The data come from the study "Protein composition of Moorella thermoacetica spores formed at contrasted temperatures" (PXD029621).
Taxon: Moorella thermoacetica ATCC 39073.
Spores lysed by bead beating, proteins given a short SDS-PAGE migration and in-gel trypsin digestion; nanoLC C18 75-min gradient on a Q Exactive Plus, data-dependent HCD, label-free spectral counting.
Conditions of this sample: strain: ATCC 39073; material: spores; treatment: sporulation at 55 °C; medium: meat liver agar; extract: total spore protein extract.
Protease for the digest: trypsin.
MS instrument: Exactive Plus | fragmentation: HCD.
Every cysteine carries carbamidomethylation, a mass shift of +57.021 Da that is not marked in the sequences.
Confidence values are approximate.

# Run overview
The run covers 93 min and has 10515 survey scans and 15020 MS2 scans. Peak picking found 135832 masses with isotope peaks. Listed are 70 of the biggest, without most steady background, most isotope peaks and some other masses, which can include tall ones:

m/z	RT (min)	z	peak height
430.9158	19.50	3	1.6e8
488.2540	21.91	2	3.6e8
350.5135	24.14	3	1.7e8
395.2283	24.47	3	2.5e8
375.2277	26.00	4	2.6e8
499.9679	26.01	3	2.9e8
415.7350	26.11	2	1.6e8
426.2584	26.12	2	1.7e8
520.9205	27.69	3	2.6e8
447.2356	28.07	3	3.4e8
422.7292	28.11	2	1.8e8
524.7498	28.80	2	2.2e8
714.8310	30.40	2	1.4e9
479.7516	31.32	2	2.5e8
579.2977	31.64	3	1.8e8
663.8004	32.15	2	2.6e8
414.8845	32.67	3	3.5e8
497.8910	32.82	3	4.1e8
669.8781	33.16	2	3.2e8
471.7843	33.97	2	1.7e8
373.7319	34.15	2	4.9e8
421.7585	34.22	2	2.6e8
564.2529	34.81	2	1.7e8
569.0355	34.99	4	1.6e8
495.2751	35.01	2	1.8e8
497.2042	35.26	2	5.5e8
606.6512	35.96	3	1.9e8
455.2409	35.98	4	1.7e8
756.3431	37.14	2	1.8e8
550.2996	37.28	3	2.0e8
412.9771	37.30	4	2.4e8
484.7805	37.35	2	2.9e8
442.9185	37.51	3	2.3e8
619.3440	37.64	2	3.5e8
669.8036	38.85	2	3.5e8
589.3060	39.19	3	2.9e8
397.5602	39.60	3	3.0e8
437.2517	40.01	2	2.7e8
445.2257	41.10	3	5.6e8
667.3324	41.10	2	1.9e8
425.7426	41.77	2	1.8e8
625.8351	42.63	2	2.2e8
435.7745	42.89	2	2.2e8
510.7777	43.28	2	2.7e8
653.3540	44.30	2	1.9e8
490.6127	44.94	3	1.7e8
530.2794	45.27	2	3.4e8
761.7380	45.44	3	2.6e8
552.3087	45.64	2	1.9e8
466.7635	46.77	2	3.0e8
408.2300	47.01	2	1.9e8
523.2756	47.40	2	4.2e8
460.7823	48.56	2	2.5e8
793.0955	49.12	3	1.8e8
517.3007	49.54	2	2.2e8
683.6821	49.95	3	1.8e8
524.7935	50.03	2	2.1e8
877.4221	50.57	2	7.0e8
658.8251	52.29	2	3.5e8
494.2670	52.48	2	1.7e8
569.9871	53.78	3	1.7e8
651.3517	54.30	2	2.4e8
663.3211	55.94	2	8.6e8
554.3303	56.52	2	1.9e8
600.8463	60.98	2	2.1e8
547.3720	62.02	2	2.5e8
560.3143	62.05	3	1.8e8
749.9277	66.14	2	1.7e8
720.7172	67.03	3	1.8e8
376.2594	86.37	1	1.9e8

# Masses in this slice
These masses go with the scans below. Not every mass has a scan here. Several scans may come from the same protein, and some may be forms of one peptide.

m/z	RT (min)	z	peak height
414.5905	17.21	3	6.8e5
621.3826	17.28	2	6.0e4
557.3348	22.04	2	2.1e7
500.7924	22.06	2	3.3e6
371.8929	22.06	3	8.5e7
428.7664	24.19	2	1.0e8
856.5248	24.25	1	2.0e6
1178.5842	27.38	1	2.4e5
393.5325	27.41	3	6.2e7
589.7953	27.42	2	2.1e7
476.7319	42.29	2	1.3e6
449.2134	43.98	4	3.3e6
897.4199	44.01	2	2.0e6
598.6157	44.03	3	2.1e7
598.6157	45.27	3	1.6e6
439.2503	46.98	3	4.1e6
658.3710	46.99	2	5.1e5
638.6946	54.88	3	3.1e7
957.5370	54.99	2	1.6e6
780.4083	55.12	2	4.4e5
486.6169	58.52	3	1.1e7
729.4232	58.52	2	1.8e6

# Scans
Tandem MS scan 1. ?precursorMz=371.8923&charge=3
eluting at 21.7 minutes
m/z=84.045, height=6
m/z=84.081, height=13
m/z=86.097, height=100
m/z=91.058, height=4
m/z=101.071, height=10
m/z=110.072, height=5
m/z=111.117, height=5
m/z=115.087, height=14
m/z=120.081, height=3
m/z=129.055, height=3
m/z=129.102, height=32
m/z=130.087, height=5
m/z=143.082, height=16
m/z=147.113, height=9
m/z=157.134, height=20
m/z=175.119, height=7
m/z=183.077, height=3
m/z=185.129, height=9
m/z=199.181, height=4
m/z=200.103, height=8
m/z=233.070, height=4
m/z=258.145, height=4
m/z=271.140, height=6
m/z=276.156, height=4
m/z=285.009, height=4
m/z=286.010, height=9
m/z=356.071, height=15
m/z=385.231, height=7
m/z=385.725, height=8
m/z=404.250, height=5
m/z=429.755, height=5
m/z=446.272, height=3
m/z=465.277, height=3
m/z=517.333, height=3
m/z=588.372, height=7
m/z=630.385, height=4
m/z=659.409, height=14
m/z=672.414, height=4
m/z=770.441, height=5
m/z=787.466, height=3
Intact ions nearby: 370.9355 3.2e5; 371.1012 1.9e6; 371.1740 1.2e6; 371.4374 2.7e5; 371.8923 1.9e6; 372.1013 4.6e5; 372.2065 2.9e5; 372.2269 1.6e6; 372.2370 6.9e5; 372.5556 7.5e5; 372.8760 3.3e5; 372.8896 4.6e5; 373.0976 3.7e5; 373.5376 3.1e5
Interpreted peaks:
  86.097 Imm-L/I
  129.102 y1-H2O
  157.134 a2
  143.082 int. AA
  659.409 y6
  115.087 int. AA-CO
  84.081 Imm-K-NH3
  101.071 Imm-Q
  185.129 b2
  147.113 y1
  385.725 y7-NH3++
  200.103 int. AQ
  588.372 y5
  385.231 y7-H2O++
  271.140 int. AAQ
  84.045 Imm-E-H2O
  130.087 y1-NH3
  770.441 y7-NH3
  404.250 y3
  429.755 y8++
  276.156 y2
  258.145 y2-H2O
  787.466 y7
  465.277 y9++
  517.333 y4
Candidate peptides:
#1 LAAAQAALKEK (99%)
From: Pyruvate, phosphate dikinase (Moth_0607, Q2RKV2)

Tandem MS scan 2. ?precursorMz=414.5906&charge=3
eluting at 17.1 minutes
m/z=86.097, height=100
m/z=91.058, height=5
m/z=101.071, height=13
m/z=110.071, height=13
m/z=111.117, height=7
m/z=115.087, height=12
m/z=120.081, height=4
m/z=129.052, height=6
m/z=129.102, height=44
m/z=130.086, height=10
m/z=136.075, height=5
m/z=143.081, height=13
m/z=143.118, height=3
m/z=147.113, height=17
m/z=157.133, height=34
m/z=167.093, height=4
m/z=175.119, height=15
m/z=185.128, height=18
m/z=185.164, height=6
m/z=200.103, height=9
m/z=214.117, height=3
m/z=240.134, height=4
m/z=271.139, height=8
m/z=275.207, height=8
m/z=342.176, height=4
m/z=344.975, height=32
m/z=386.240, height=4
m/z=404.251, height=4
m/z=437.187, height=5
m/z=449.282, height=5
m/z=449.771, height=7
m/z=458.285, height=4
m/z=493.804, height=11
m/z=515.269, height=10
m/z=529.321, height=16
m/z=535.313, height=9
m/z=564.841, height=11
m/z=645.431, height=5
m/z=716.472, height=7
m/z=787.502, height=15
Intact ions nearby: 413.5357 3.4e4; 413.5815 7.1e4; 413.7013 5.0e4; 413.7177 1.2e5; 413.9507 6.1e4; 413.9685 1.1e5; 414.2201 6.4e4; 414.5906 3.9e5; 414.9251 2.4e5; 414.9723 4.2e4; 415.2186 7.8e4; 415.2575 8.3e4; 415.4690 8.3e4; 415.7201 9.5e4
Relative to scan 1, this peptide measures about 128.09 Da heavier. The peaks in common include that scan's b2 and y1. Shifted by that mass, divided by the ion's charge: that scan's y2 to 404.251 (y3 here), y4 to 645.431 (y5 here), y5 to 716.472 (y6 here), y6 to 787.502 (y7 here), y8++ to 493.804 (y9++ here).
Interpreted peaks:
  86.097 Imm-L/I
  129.102 y1-H2O
  157.133 a2
  185.128 b2
  147.113 y1
  529.321 y10++
  787.502 y7
  143.081 int. AA
  101.071 Imm-Q
  115.087 int. AA-CO
  493.804 y9++
  564.841 y11++
  130.086 y1-NH3
  200.103 int. AQ
  271.139 int. AAQ
  275.207 y2
  716.472 y6
  449.771 y8-NH3++
  449.282 y8-H2O++
  645.431 y5
  342.176 int. AAAQ
  458.285 y8++
  386.240 y3-H2O
  404.251 y3
  214.117 int. AAA
Candidate peptides:
#1 LAAAQAALKEKK (99%)
From: Pyruvate, phosphate dikinase (Moth_0607, Q2RKV2)

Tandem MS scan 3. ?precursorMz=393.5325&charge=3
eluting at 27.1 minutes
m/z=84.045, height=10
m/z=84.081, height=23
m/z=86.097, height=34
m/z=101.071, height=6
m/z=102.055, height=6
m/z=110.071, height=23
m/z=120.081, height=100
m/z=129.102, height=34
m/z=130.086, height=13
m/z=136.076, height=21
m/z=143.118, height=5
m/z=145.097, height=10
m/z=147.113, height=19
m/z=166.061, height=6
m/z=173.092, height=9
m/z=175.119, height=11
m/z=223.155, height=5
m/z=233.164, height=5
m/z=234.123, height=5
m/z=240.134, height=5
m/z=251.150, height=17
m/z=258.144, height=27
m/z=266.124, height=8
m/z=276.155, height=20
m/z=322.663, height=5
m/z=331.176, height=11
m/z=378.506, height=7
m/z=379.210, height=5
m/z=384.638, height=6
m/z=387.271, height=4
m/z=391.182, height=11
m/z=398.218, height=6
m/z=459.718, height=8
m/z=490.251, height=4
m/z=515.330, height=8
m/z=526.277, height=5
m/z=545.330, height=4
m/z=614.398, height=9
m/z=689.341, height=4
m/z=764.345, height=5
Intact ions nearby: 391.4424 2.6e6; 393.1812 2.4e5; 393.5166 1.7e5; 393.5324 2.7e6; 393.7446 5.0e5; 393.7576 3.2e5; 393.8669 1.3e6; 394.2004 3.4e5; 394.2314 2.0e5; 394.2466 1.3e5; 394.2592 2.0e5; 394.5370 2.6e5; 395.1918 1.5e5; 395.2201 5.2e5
Interpreted peaks:
  120.081 Imm-F
  86.097 Imm-L/I
  129.102 y1-H2O
  258.144 y2-H2O
  110.071 Imm-H
  84.081 Imm-K-NH3
  136.076 Imm-Y
  276.155 y2
  147.113 y1
  251.150 int. LH
  130.086 y1-NH3
  391.182 y3
  84.045 Imm-E-H2O
  459.718 y7++
  266.124 int. HQ
  398.218 b3
  101.071 Imm-Q
  102.055 Imm-E
  233.164 a2
  379.210 int. LHQ
  526.277 b4
  764.345 y6-NH3
  223.155 int. LH-CO
  689.341 b5
  490.251 y4
Candidate peptides:
#1 FLHQYVDEK (99%)
From: Pyruvate, phosphate dikinase (Moth_0607, Q2RKV2)

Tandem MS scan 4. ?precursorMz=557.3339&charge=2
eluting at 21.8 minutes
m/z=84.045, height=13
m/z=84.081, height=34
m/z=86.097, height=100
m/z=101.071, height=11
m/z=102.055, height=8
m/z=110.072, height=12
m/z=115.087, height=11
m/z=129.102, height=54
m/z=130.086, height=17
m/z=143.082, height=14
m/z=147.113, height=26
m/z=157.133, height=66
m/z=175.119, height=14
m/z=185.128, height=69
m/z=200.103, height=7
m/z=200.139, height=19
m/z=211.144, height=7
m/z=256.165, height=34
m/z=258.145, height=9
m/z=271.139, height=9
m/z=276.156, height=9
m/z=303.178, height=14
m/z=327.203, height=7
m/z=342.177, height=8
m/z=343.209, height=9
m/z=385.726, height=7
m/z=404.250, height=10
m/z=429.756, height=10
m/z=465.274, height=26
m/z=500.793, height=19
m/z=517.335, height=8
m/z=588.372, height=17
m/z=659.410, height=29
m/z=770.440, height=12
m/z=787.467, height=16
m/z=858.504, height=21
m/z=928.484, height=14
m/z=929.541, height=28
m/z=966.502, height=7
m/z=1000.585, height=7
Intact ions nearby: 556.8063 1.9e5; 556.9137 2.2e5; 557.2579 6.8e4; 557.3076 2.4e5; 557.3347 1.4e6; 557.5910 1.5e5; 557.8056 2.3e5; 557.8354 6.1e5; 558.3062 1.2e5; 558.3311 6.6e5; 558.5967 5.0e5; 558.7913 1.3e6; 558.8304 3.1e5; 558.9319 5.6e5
Same neutral mass as scan 1, in a different charge state and at about the same time. Recurring here: scan 1's y2, y3, y4, y5, y6, y7, y8++ and y9++.
Interpreted peaks:
  86.097 Imm-L/I
  185.128 b2
  157.133 a2
  129.102 y1-H2O
  84.081 Imm-K-NH3
  256.165 b3
  659.410 y6
  929.541 y9
  147.113 y1
  465.274 y9++
  858.504 y8
  500.793 y10++
  588.372 y5
  130.086 y1-NH3
  787.467 y7
  143.082 int. AA
  84.045 Imm-E-H2O
  770.440 y7-NH3
  101.071 Imm-Q
  115.087 int. AA-CO
  429.756 y8++
  404.250 y3
  258.145 y2-H2O
  271.139 int. AAQ
  276.156 y2
  517.335 y4
  102.055 Imm-E
  342.177 int. AAAQ
  200.103 int. AQ
  385.726 y7-NH3++
  327.203 b4
  1000.585 y10
Candidate peptides:
#1 LAAAQAALKEK (99%)
From: Pyruvate, phosphate dikinase (Moth_0607, Q2RKV2)

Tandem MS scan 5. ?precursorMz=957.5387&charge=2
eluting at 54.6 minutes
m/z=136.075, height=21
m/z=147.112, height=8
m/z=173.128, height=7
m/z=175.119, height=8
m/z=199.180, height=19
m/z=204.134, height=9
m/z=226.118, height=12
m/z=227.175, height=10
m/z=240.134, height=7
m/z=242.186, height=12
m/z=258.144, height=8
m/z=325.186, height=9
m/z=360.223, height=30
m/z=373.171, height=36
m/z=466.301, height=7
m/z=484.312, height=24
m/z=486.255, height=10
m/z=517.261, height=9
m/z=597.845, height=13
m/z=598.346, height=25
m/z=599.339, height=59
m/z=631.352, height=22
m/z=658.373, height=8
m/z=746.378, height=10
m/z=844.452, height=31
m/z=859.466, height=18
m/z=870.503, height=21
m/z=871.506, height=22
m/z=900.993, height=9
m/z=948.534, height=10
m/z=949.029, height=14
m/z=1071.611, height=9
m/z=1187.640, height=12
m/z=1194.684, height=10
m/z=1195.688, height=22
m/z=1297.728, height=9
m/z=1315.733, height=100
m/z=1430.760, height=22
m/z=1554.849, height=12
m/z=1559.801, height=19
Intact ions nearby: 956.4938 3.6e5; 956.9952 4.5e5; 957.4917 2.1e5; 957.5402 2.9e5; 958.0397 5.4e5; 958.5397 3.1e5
Interpreted peaks:
  1315.733 y12
  599.339 b5
  373.171 int. KED
  844.452 y15++
  360.223 y4
  484.312 b4
  631.352 y6
  1430.760 y13
  199.180 a2
  1559.801 y14
  859.466 y8
  949.029 prec-NH3++
  1554.849 b13
  242.186 int. LK
  486.255 int. LKED
  746.378 y7
  948.534 prec-H2O++
  227.175 b2
  1071.611 y10
  900.993 y16++
  204.134 y2
  1297.728 y12-H2O
  258.144 int. KE
  658.373 y12++
  147.112 y1
  466.301 b4-H2O
  240.134 int. KE-H2O
Candidate peptides:
#1 ILKEDPFIVLDRDGVGK (99%)
From: Pyruvate, phosphate dikinase (Moth_0607, Q2RKV2)

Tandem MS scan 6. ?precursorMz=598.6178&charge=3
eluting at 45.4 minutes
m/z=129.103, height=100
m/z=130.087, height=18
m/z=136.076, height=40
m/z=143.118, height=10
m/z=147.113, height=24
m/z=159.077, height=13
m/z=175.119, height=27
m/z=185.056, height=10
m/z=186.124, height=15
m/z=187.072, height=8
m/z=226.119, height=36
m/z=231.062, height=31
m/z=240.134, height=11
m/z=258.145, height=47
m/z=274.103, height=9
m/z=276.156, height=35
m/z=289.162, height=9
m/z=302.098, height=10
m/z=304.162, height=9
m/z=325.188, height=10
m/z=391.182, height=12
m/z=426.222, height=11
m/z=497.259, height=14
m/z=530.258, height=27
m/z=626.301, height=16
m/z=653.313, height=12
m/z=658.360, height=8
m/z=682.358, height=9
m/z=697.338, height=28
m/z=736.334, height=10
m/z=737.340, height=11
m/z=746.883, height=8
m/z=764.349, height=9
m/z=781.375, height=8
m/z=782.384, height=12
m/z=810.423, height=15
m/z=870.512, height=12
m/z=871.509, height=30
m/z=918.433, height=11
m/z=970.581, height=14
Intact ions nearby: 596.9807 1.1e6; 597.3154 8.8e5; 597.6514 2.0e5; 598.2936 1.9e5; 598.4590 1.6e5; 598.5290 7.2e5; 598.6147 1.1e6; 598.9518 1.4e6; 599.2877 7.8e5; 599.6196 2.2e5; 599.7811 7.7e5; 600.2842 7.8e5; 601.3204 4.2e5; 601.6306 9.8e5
Against scan 3, this peptide measures about 615.26 Da heavier. Shared peaks include scan 3's y1, y2 and y3.
Interpreted peaks:
  129.103 y1-H2O
  258.145 y2-H2O
  136.076 Imm-Y
  276.156 y2
  231.062 b2
  147.113 y1
  130.087 y1-NH3
  653.313 y5
  391.182 y3
  782.384 y13++
  918.433 y7
  302.098 b3
  764.349 y6-NH3
  274.103 a3
  682.358 y11++
  781.375 y6
  746.883 y12++
Candidate peptides:
#1 DDAEGKFLHQYVDEK (99%)
From: Pyruvate, phosphate dikinase (Moth_0607, Q2RKV2)

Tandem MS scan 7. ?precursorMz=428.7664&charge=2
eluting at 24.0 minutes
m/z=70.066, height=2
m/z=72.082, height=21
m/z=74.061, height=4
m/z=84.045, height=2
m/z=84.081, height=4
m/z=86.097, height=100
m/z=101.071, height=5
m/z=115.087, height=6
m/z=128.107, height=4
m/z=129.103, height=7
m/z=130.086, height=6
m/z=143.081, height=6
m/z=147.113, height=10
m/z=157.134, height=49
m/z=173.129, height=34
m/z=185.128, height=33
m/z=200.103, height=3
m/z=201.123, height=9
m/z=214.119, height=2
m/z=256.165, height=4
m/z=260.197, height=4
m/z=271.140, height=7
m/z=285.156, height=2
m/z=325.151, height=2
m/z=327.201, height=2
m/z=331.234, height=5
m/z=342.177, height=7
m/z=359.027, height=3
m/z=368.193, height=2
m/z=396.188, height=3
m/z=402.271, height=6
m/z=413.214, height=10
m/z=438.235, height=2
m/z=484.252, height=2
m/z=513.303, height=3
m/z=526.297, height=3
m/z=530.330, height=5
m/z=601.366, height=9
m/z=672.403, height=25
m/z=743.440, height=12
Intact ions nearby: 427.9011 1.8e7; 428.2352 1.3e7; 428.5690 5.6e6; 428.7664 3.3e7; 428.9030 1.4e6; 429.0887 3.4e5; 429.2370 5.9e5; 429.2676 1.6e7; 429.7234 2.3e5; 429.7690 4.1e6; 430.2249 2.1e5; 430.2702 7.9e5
Compared with scan 4, this peptide measures about 257.13 Da lighter. The peaks in common include that scan's b2, b3, b4 and y1. Moved by the same mass: that scan's y4 to 260.197 (y2 here), y5 to 331.234 (y3 here), y6 to 402.271 (y4 here), y7 to 530.330 (y5 here), y8 to 601.366 (y6 here).
Interpreted peaks:
  86.097 Imm-L/I
  157.134 a2
  185.128 b2
  672.403 y7
  743.440 y8
  147.113 y1
  601.366 y6
  342.177 int. AAAQ
  271.140 int. AAQ
  129.103 y1-H2O
  130.086 y1-NH3
  143.081 int. AA
  115.087 int. AA-CO
  402.271 y4
  331.234 y3
  101.071 Imm-Q
  530.330 y5
  256.165 b3
  260.197 y2
  84.081 Imm-K-NH3
  526.297 b6
  200.103 int. AQ
  513.303 y5-NH3
  84.045 Imm-Q-NH3
  327.201 b4
  214.119 int. AAA
  438.235 b5-NH3
Candidate peptides:
#1 LAAAQAALK (99%)
From: Pyruvate, phosphate dikinase (Moth_0607, Q2RKV2)

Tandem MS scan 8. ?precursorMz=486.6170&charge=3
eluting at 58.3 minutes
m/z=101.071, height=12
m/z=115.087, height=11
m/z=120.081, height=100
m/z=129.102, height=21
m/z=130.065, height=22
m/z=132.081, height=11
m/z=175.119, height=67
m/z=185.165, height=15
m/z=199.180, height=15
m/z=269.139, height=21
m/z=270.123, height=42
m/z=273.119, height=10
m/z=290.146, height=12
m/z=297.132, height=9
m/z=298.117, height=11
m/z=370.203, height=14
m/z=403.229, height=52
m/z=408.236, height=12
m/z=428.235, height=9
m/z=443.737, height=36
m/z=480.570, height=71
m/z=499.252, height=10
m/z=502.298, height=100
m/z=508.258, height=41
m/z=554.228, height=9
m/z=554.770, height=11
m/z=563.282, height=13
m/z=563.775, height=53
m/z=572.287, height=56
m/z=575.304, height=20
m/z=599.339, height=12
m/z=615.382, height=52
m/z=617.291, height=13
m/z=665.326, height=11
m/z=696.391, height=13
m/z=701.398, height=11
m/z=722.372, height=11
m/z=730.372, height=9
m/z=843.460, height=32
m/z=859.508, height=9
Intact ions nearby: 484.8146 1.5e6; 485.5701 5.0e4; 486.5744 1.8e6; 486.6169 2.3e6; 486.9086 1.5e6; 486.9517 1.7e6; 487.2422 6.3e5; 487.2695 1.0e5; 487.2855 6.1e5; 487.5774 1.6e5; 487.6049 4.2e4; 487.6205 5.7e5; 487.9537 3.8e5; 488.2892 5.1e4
Against scan 5, this peptide measures about 456.23 Da lighter. Recurring here: scan 5's b5. Moved by the same mass: scan 5's y6 to 175.119 (y1 here), y7 to 290.146 (y2 here), y8 to 403.229 (y3 here), y10 to 615.382 (y5 here), y12 to 859.508 (y7 here).
Interpreted peaks:
  120.081 Imm-F
  502.298 y4
  175.119 y1
  403.229 y3
  615.382 y5
  843.460 b7
  199.180 a2
  696.391 b6
  290.146 y2
  599.339 b5
  273.119 y2-NH3
  859.508 y7
Candidate peptides:
#1 ILKEDPFIVLDR (99%)
From: Pyruvate, phosphate dikinase (Moth_0607, Q2RKV2)

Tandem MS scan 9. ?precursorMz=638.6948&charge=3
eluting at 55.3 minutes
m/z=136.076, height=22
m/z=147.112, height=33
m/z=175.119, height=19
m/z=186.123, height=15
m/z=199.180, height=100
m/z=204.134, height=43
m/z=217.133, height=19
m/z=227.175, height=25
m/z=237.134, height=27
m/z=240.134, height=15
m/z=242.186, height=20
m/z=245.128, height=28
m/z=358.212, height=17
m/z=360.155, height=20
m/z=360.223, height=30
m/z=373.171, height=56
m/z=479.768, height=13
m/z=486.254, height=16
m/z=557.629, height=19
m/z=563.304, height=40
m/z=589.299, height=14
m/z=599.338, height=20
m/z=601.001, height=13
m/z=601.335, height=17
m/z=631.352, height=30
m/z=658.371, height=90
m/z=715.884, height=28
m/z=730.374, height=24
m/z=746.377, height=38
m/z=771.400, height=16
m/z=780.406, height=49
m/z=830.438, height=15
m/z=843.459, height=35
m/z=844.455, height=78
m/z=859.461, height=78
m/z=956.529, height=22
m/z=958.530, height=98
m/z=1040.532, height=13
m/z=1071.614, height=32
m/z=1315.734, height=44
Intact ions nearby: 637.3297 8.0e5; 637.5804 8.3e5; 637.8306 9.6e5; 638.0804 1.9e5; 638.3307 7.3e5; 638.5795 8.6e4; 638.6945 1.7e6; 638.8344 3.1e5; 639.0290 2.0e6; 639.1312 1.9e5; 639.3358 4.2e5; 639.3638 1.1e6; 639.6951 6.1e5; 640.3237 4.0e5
Same neutral mass as scan 5, in a different charge state. Recurring here: that scan's y4, y6, y7, y8, y10, y12, y12++ and y15++.
Interpreted peaks:
  199.180 a2
  958.530 y9
  658.371 y12++
  844.455 y15++
  859.461 y8
  373.171 int. KED
  780.406 y14++
  1315.734 y12
  204.134 y2
  563.304 y15+++
  746.377 y7
  843.459 b7
  147.112 y1
  1071.614 y10
  631.352 y6
  360.223 y4
  245.128 int. PF
  715.884 y13++
  227.175 b2
  242.186 int. LK
  599.338 b5
  360.155 int. DPF
  217.133 int. PF-CO
  601.335 y11-NH3++
  358.212 int. PFI
  771.400 y14-H2O++
  486.254 int. LKED
  186.123 y2-H2O
  479.768 y9++
  601.001 y16+++
Candidate peptides:
#1 ILKEDPFIVLDRDGVGK (99%)
From: Pyruvate, phosphate dikinase (Moth_0607, Q2RKV2)

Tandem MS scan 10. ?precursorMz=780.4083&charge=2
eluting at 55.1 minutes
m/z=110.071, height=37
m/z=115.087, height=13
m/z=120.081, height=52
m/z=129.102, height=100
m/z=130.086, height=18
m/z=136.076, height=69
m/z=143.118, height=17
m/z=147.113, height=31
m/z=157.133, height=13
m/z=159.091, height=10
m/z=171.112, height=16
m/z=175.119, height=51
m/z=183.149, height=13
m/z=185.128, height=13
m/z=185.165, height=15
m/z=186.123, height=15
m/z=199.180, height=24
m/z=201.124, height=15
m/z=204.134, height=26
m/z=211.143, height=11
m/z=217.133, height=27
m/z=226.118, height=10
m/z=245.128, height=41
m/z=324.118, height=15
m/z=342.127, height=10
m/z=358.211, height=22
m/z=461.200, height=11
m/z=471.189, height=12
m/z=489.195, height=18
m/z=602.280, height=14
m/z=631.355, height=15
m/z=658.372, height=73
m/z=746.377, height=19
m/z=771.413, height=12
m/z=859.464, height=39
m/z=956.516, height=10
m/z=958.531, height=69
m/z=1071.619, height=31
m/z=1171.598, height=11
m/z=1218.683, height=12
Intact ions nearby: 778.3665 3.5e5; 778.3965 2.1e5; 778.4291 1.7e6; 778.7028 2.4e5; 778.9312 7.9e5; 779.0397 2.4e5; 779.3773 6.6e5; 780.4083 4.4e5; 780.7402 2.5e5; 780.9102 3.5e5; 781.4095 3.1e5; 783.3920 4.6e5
Relative to scan 9, the neutral mass is about 354.26 Da lighter. Shared peaks include that scan's y1, y2, y6, y7, y8, y9, y10 and y12++. Moved by the same mass: scan 9's b7 to 489.195 (b4 here).
Interpreted peaks:
  129.102 y1-H2O
  658.372 y12++
  958.531 y9
  120.081 Imm-F
  245.128 int. PF
  859.464 y8
  147.113 y1
  1071.619 y10
  217.133 int. PF-CO
  204.134 y2
  358.211 int. PFI
  746.377 y7
  489.195 b4
  130.086 y1-NH3
  324.118 b3-H2O
  631.355 y6
  186.123 y2-H2O
  602.280 b5
  471.189 b4-H2O
  1218.683 y11
  461.200 a4
  342.127 b3
Candidate peptides:
#1 EDPFIVLDRDGVGK (99%)
From: Pyruvate, phosphate dikinase (Moth_0607, Q2RKV2)

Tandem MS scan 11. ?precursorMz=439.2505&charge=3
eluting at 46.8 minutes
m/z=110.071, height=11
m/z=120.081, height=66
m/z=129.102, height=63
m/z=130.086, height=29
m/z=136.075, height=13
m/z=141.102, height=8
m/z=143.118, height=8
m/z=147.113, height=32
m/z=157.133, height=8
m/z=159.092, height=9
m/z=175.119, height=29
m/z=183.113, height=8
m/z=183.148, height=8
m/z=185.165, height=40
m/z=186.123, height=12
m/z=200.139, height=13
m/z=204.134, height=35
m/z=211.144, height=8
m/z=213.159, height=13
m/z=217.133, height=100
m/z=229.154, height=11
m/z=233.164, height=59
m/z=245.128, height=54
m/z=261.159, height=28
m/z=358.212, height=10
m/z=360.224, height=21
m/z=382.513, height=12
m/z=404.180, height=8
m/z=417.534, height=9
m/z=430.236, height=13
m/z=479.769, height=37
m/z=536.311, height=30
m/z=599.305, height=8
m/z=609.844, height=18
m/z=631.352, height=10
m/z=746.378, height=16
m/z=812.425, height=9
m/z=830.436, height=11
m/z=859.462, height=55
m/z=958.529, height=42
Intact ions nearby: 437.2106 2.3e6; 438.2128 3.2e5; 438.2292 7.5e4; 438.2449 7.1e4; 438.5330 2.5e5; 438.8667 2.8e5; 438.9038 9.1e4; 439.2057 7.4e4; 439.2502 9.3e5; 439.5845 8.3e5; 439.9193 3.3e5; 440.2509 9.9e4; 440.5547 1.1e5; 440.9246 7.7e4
Compared with scan 10, this peptide measures about 244.07 Da lighter. The peaks in common include scan 10's y1, y2, y6, y7, y8 and y9. Moved by the same mass: that scan's b4 to 245.128 (b2 here), b5 to 358.212 (b3 here).
Interpreted peaks:
  217.133 a2
  120.081 Imm-F
  129.102 y1-H2O
  233.164 int. FI-CO
  859.462 y8
  245.128 b2
  958.529 y9
  185.165 int. IV-CO
  479.769 y9++
  204.134 y2
  147.113 y1
  536.311 y10++
  130.086 y1-NH3
  261.159 int. FI
  360.224 y4
  609.844 y11++
  746.378 y7
  213.159 int. IV
  430.236 y8++
  186.123 y2-H2O
  631.352 y6
  358.212 b3
Candidate peptides:
#1 PFIVLDRDGVGK (99%)
From: Pyruvate, phosphate dikinase (Moth_0607, Q2RKV2)

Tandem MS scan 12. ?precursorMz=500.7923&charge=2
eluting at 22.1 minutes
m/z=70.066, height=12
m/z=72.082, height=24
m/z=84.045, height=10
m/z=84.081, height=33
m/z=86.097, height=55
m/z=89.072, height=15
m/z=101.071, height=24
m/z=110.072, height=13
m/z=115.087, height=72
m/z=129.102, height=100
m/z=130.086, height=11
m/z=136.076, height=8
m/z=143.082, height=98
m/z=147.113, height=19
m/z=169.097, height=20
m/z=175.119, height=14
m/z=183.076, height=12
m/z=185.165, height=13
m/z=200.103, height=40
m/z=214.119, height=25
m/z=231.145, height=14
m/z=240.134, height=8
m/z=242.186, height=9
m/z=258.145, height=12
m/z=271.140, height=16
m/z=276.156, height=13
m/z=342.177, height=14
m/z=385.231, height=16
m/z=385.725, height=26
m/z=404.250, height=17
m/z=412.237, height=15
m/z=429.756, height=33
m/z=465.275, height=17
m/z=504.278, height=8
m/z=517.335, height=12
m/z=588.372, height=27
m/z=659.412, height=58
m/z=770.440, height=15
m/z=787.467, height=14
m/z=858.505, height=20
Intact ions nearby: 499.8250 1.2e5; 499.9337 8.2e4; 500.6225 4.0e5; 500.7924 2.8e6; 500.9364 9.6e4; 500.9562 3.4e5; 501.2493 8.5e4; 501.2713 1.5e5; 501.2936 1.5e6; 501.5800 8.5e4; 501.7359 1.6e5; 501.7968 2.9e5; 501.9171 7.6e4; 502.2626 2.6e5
Compared with scan 4, the neutral mass is about 113.08 Da lighter. Shared peaks include scan 4's y3, y4, y5, y6, y7, y8, y8++ and y9++. Shifted by that mass: that scan's b3 to 143.082 (b2 here), b4 to 214.119 (b3 here).
Interpreted peaks:
  129.102 y1-H2O
  143.082 b2
  115.087 a2
  659.412 y6
  86.097 Imm-L/I
  200.103 int. AQ
  429.756 y8++
  84.081 Imm-K-NH3
  588.372 y5
  385.725 y7-NH3++
  214.119 b3
  101.071 Imm-Q
  858.505 y8
  147.113 y1
  465.275 y9++
  404.250 y3
  385.231 y7-H2O++
  271.140 int. AAQ
  770.440 y7-NH3
  787.467 y7
  342.177 b4
  276.156 y2
  517.335 y4
  258.145 y2-H2O
  130.086 y1-NH3
  84.045 Imm-E-H2O
  242.186 int. LK
Candidate peptides:
#1 AAAQAALKEK (99%)
From: Pyruvate, phosphate dikinase (Moth_0607, Q2RKV2)

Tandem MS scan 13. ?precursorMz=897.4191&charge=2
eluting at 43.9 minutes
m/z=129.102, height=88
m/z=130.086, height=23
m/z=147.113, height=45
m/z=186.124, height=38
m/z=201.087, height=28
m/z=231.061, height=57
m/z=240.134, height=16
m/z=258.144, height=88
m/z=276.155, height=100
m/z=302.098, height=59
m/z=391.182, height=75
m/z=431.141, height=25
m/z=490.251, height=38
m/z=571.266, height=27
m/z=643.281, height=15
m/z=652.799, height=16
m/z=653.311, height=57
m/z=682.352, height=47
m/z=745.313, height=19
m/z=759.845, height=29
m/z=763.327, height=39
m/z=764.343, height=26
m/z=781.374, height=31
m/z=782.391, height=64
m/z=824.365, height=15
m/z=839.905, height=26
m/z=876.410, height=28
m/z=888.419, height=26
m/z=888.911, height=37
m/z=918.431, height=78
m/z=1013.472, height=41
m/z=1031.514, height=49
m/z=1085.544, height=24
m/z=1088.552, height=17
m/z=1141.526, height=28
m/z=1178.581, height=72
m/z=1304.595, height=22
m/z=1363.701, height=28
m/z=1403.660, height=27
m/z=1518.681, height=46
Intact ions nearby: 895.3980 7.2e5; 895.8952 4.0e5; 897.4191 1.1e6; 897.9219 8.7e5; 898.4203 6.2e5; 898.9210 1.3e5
The same neutral mass as scan 6, at another charge. Shared peaks include scan 6's y1, y2, y3, y5, y6, y7, y11++ and y13++.
Interpreted peaks:
  276.155 y2
  129.102 y1-H2O
  258.144 y2-H2O
  918.431 y7
  391.182 y3
  1178.581 y9
  782.391 y13++
  302.098 b3
  653.311 y5
  231.061 b2
  1031.514 y8
  682.352 y11++
  1518.681 b13
  147.113 y1
  1013.472 b9
  763.327 b7
  186.124 int. GK
  490.251 y4
  888.911 prec-NH3++
  781.374 y6
  759.845 b13++
  876.410 b8
  1141.526 b10
  201.087 int. AE
  1363.701 y11
  571.266 b10++
  1403.660 b12
  839.905 y14++
  764.343 y6-NH3
  888.419 prec-H2O++
  431.141 b4
  130.086 y1-NH3
  1304.595 b11
  745.313 b7-H2O
  652.799 b11++
  824.365 b14++
Candidate peptides:
#1 DDAEGKFLHQYVDEK (99%)
From: Pyruvate, phosphate dikinase (Moth_0607, Q2RKV2)

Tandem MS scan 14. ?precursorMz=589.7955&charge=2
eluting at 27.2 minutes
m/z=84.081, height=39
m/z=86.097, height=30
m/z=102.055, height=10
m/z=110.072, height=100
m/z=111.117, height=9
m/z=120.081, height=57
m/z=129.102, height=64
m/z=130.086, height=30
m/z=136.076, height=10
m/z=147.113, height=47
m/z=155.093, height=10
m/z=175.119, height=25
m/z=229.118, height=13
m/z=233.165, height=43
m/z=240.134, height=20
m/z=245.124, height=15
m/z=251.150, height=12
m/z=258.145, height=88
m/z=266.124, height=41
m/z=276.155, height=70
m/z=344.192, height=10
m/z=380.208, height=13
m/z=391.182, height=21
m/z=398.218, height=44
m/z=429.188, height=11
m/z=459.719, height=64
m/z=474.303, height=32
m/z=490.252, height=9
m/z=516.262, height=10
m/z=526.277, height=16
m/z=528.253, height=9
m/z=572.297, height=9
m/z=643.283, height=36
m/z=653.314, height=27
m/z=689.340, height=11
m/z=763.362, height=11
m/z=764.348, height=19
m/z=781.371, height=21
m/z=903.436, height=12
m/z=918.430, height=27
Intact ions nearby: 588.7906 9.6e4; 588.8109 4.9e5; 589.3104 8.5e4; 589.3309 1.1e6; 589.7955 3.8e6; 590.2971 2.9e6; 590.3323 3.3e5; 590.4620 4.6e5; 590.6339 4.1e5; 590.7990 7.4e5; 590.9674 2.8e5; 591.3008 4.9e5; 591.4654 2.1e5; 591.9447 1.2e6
Same neutral mass as scan 3, at another charge and at about the same time. Shared peaks include scan 3's b3, b4, b5, y1, y2, y3, y4 and y7++.
Interpreted peaks:
  110.072 Imm-H
  258.145 y2-H2O
  276.155 y2
  129.102 y1-H2O
  459.719 y7++
  120.081 Imm-F
  147.113 y1
  398.218 b3
  233.165 a2
  266.124 int. HQ
  84.081 Imm-K-NH3
  130.086 y1-NH3
  86.097 Imm-L/I
  918.430 y7
  653.314 y5
  781.371 y6
  391.182 y3
  764.348 y6-NH3
  526.277 b4
  380.208 b3-H2O
  251.150 int. LH
  903.436 b7
  763.362 y6-H2O
  429.188 int. HQY
  689.340 b5
  102.055 Imm-E
  136.076 Imm-Y
  516.262 y8++
  490.252 y4
  528.253 int. HQYV
Candidate peptides:
#1 FLHQYVDEK (99%)
From: Pyruvate, phosphate dikinase (Moth_0607, Q2RKV2)

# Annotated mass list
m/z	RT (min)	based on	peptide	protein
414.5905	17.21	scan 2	LAAAQAALKEKK	Pyruvate, phosphate dikinase (Q2RKV2)
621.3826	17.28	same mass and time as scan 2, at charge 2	LAAAQAALKEKK	Pyruvate, phosphate dikinase (Q2RKV2)
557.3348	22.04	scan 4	LAAAQAALKEK	Pyruvate, phosphate dikinase (Q2RKV2)
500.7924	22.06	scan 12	AAAQAALKEK	Pyruvate, phosphate dikinase (Q2RKV2)
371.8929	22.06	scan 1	LAAAQAALKEK	Pyruvate, phosphate dikinase (Q2RKV2)
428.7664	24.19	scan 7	LAAAQAALK	Pyruvate, phosphate dikinase (Q2RKV2)
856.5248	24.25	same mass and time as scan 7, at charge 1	LAAAQAALK	Pyruvate, phosphate dikinase (Q2RKV2)
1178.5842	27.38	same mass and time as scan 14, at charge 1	FLHQYVDEK	Pyruvate, phosphate dikinase (Q2RKV2)
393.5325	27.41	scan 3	FLHQYVDEK	Pyruvate, phosphate dikinase (Q2RKV2)
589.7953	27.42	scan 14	FLHQYVDEK	Pyruvate, phosphate dikinase (Q2RKV2)
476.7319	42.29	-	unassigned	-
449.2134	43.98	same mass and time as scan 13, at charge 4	DDAEGKFLHQYVDEK	Pyruvate, phosphate dikinase (Q2RKV2)
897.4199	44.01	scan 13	DDAEGKFLHQYVDEK	Pyruvate, phosphate dikinase (Q2RKV2)
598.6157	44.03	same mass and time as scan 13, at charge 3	DDAEGKFLHQYVDEK	Pyruvate, phosphate dikinase (Q2RKV2)
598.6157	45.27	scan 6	DDAEGKFLHQYVDEK	Pyruvate, phosphate dikinase (Q2RKV2)
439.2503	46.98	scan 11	PFIVLDRDGVGK	Pyruvate, phosphate dikinase (Q2RKV2)
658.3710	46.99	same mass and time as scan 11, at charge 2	PFIVLDRDGVGK	Pyruvate, phosphate dikinase (Q2RKV2)
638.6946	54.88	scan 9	ILKEDPFIVLDRDGVGK	Pyruvate, phosphate dikinase (Q2RKV2)
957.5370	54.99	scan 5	ILKEDPFIVLDRDGVGK	Pyruvate, phosphate dikinase (Q2RKV2)
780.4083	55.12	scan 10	EDPFIVLDRDGVGK	Pyruvate, phosphate dikinase (Q2RKV2)
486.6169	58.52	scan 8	ILKEDPFIVLDR	Pyruvate, phosphate dikinase (Q2RKV2)
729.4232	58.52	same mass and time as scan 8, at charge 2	ILKEDPFIVLDR	Pyruvate, phosphate dikinase (Q2RKV2)

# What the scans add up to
- Scans 1, 2, 3, 4, 5, 6, 7, 8, 9, 10, 11, 12, 13 and 14: 10 peptides of Pyruvate, phosphate dikinase (Moth_0607, Q2RKV2). These scans cover residues 786-817 and 871-882 of its 884 residues.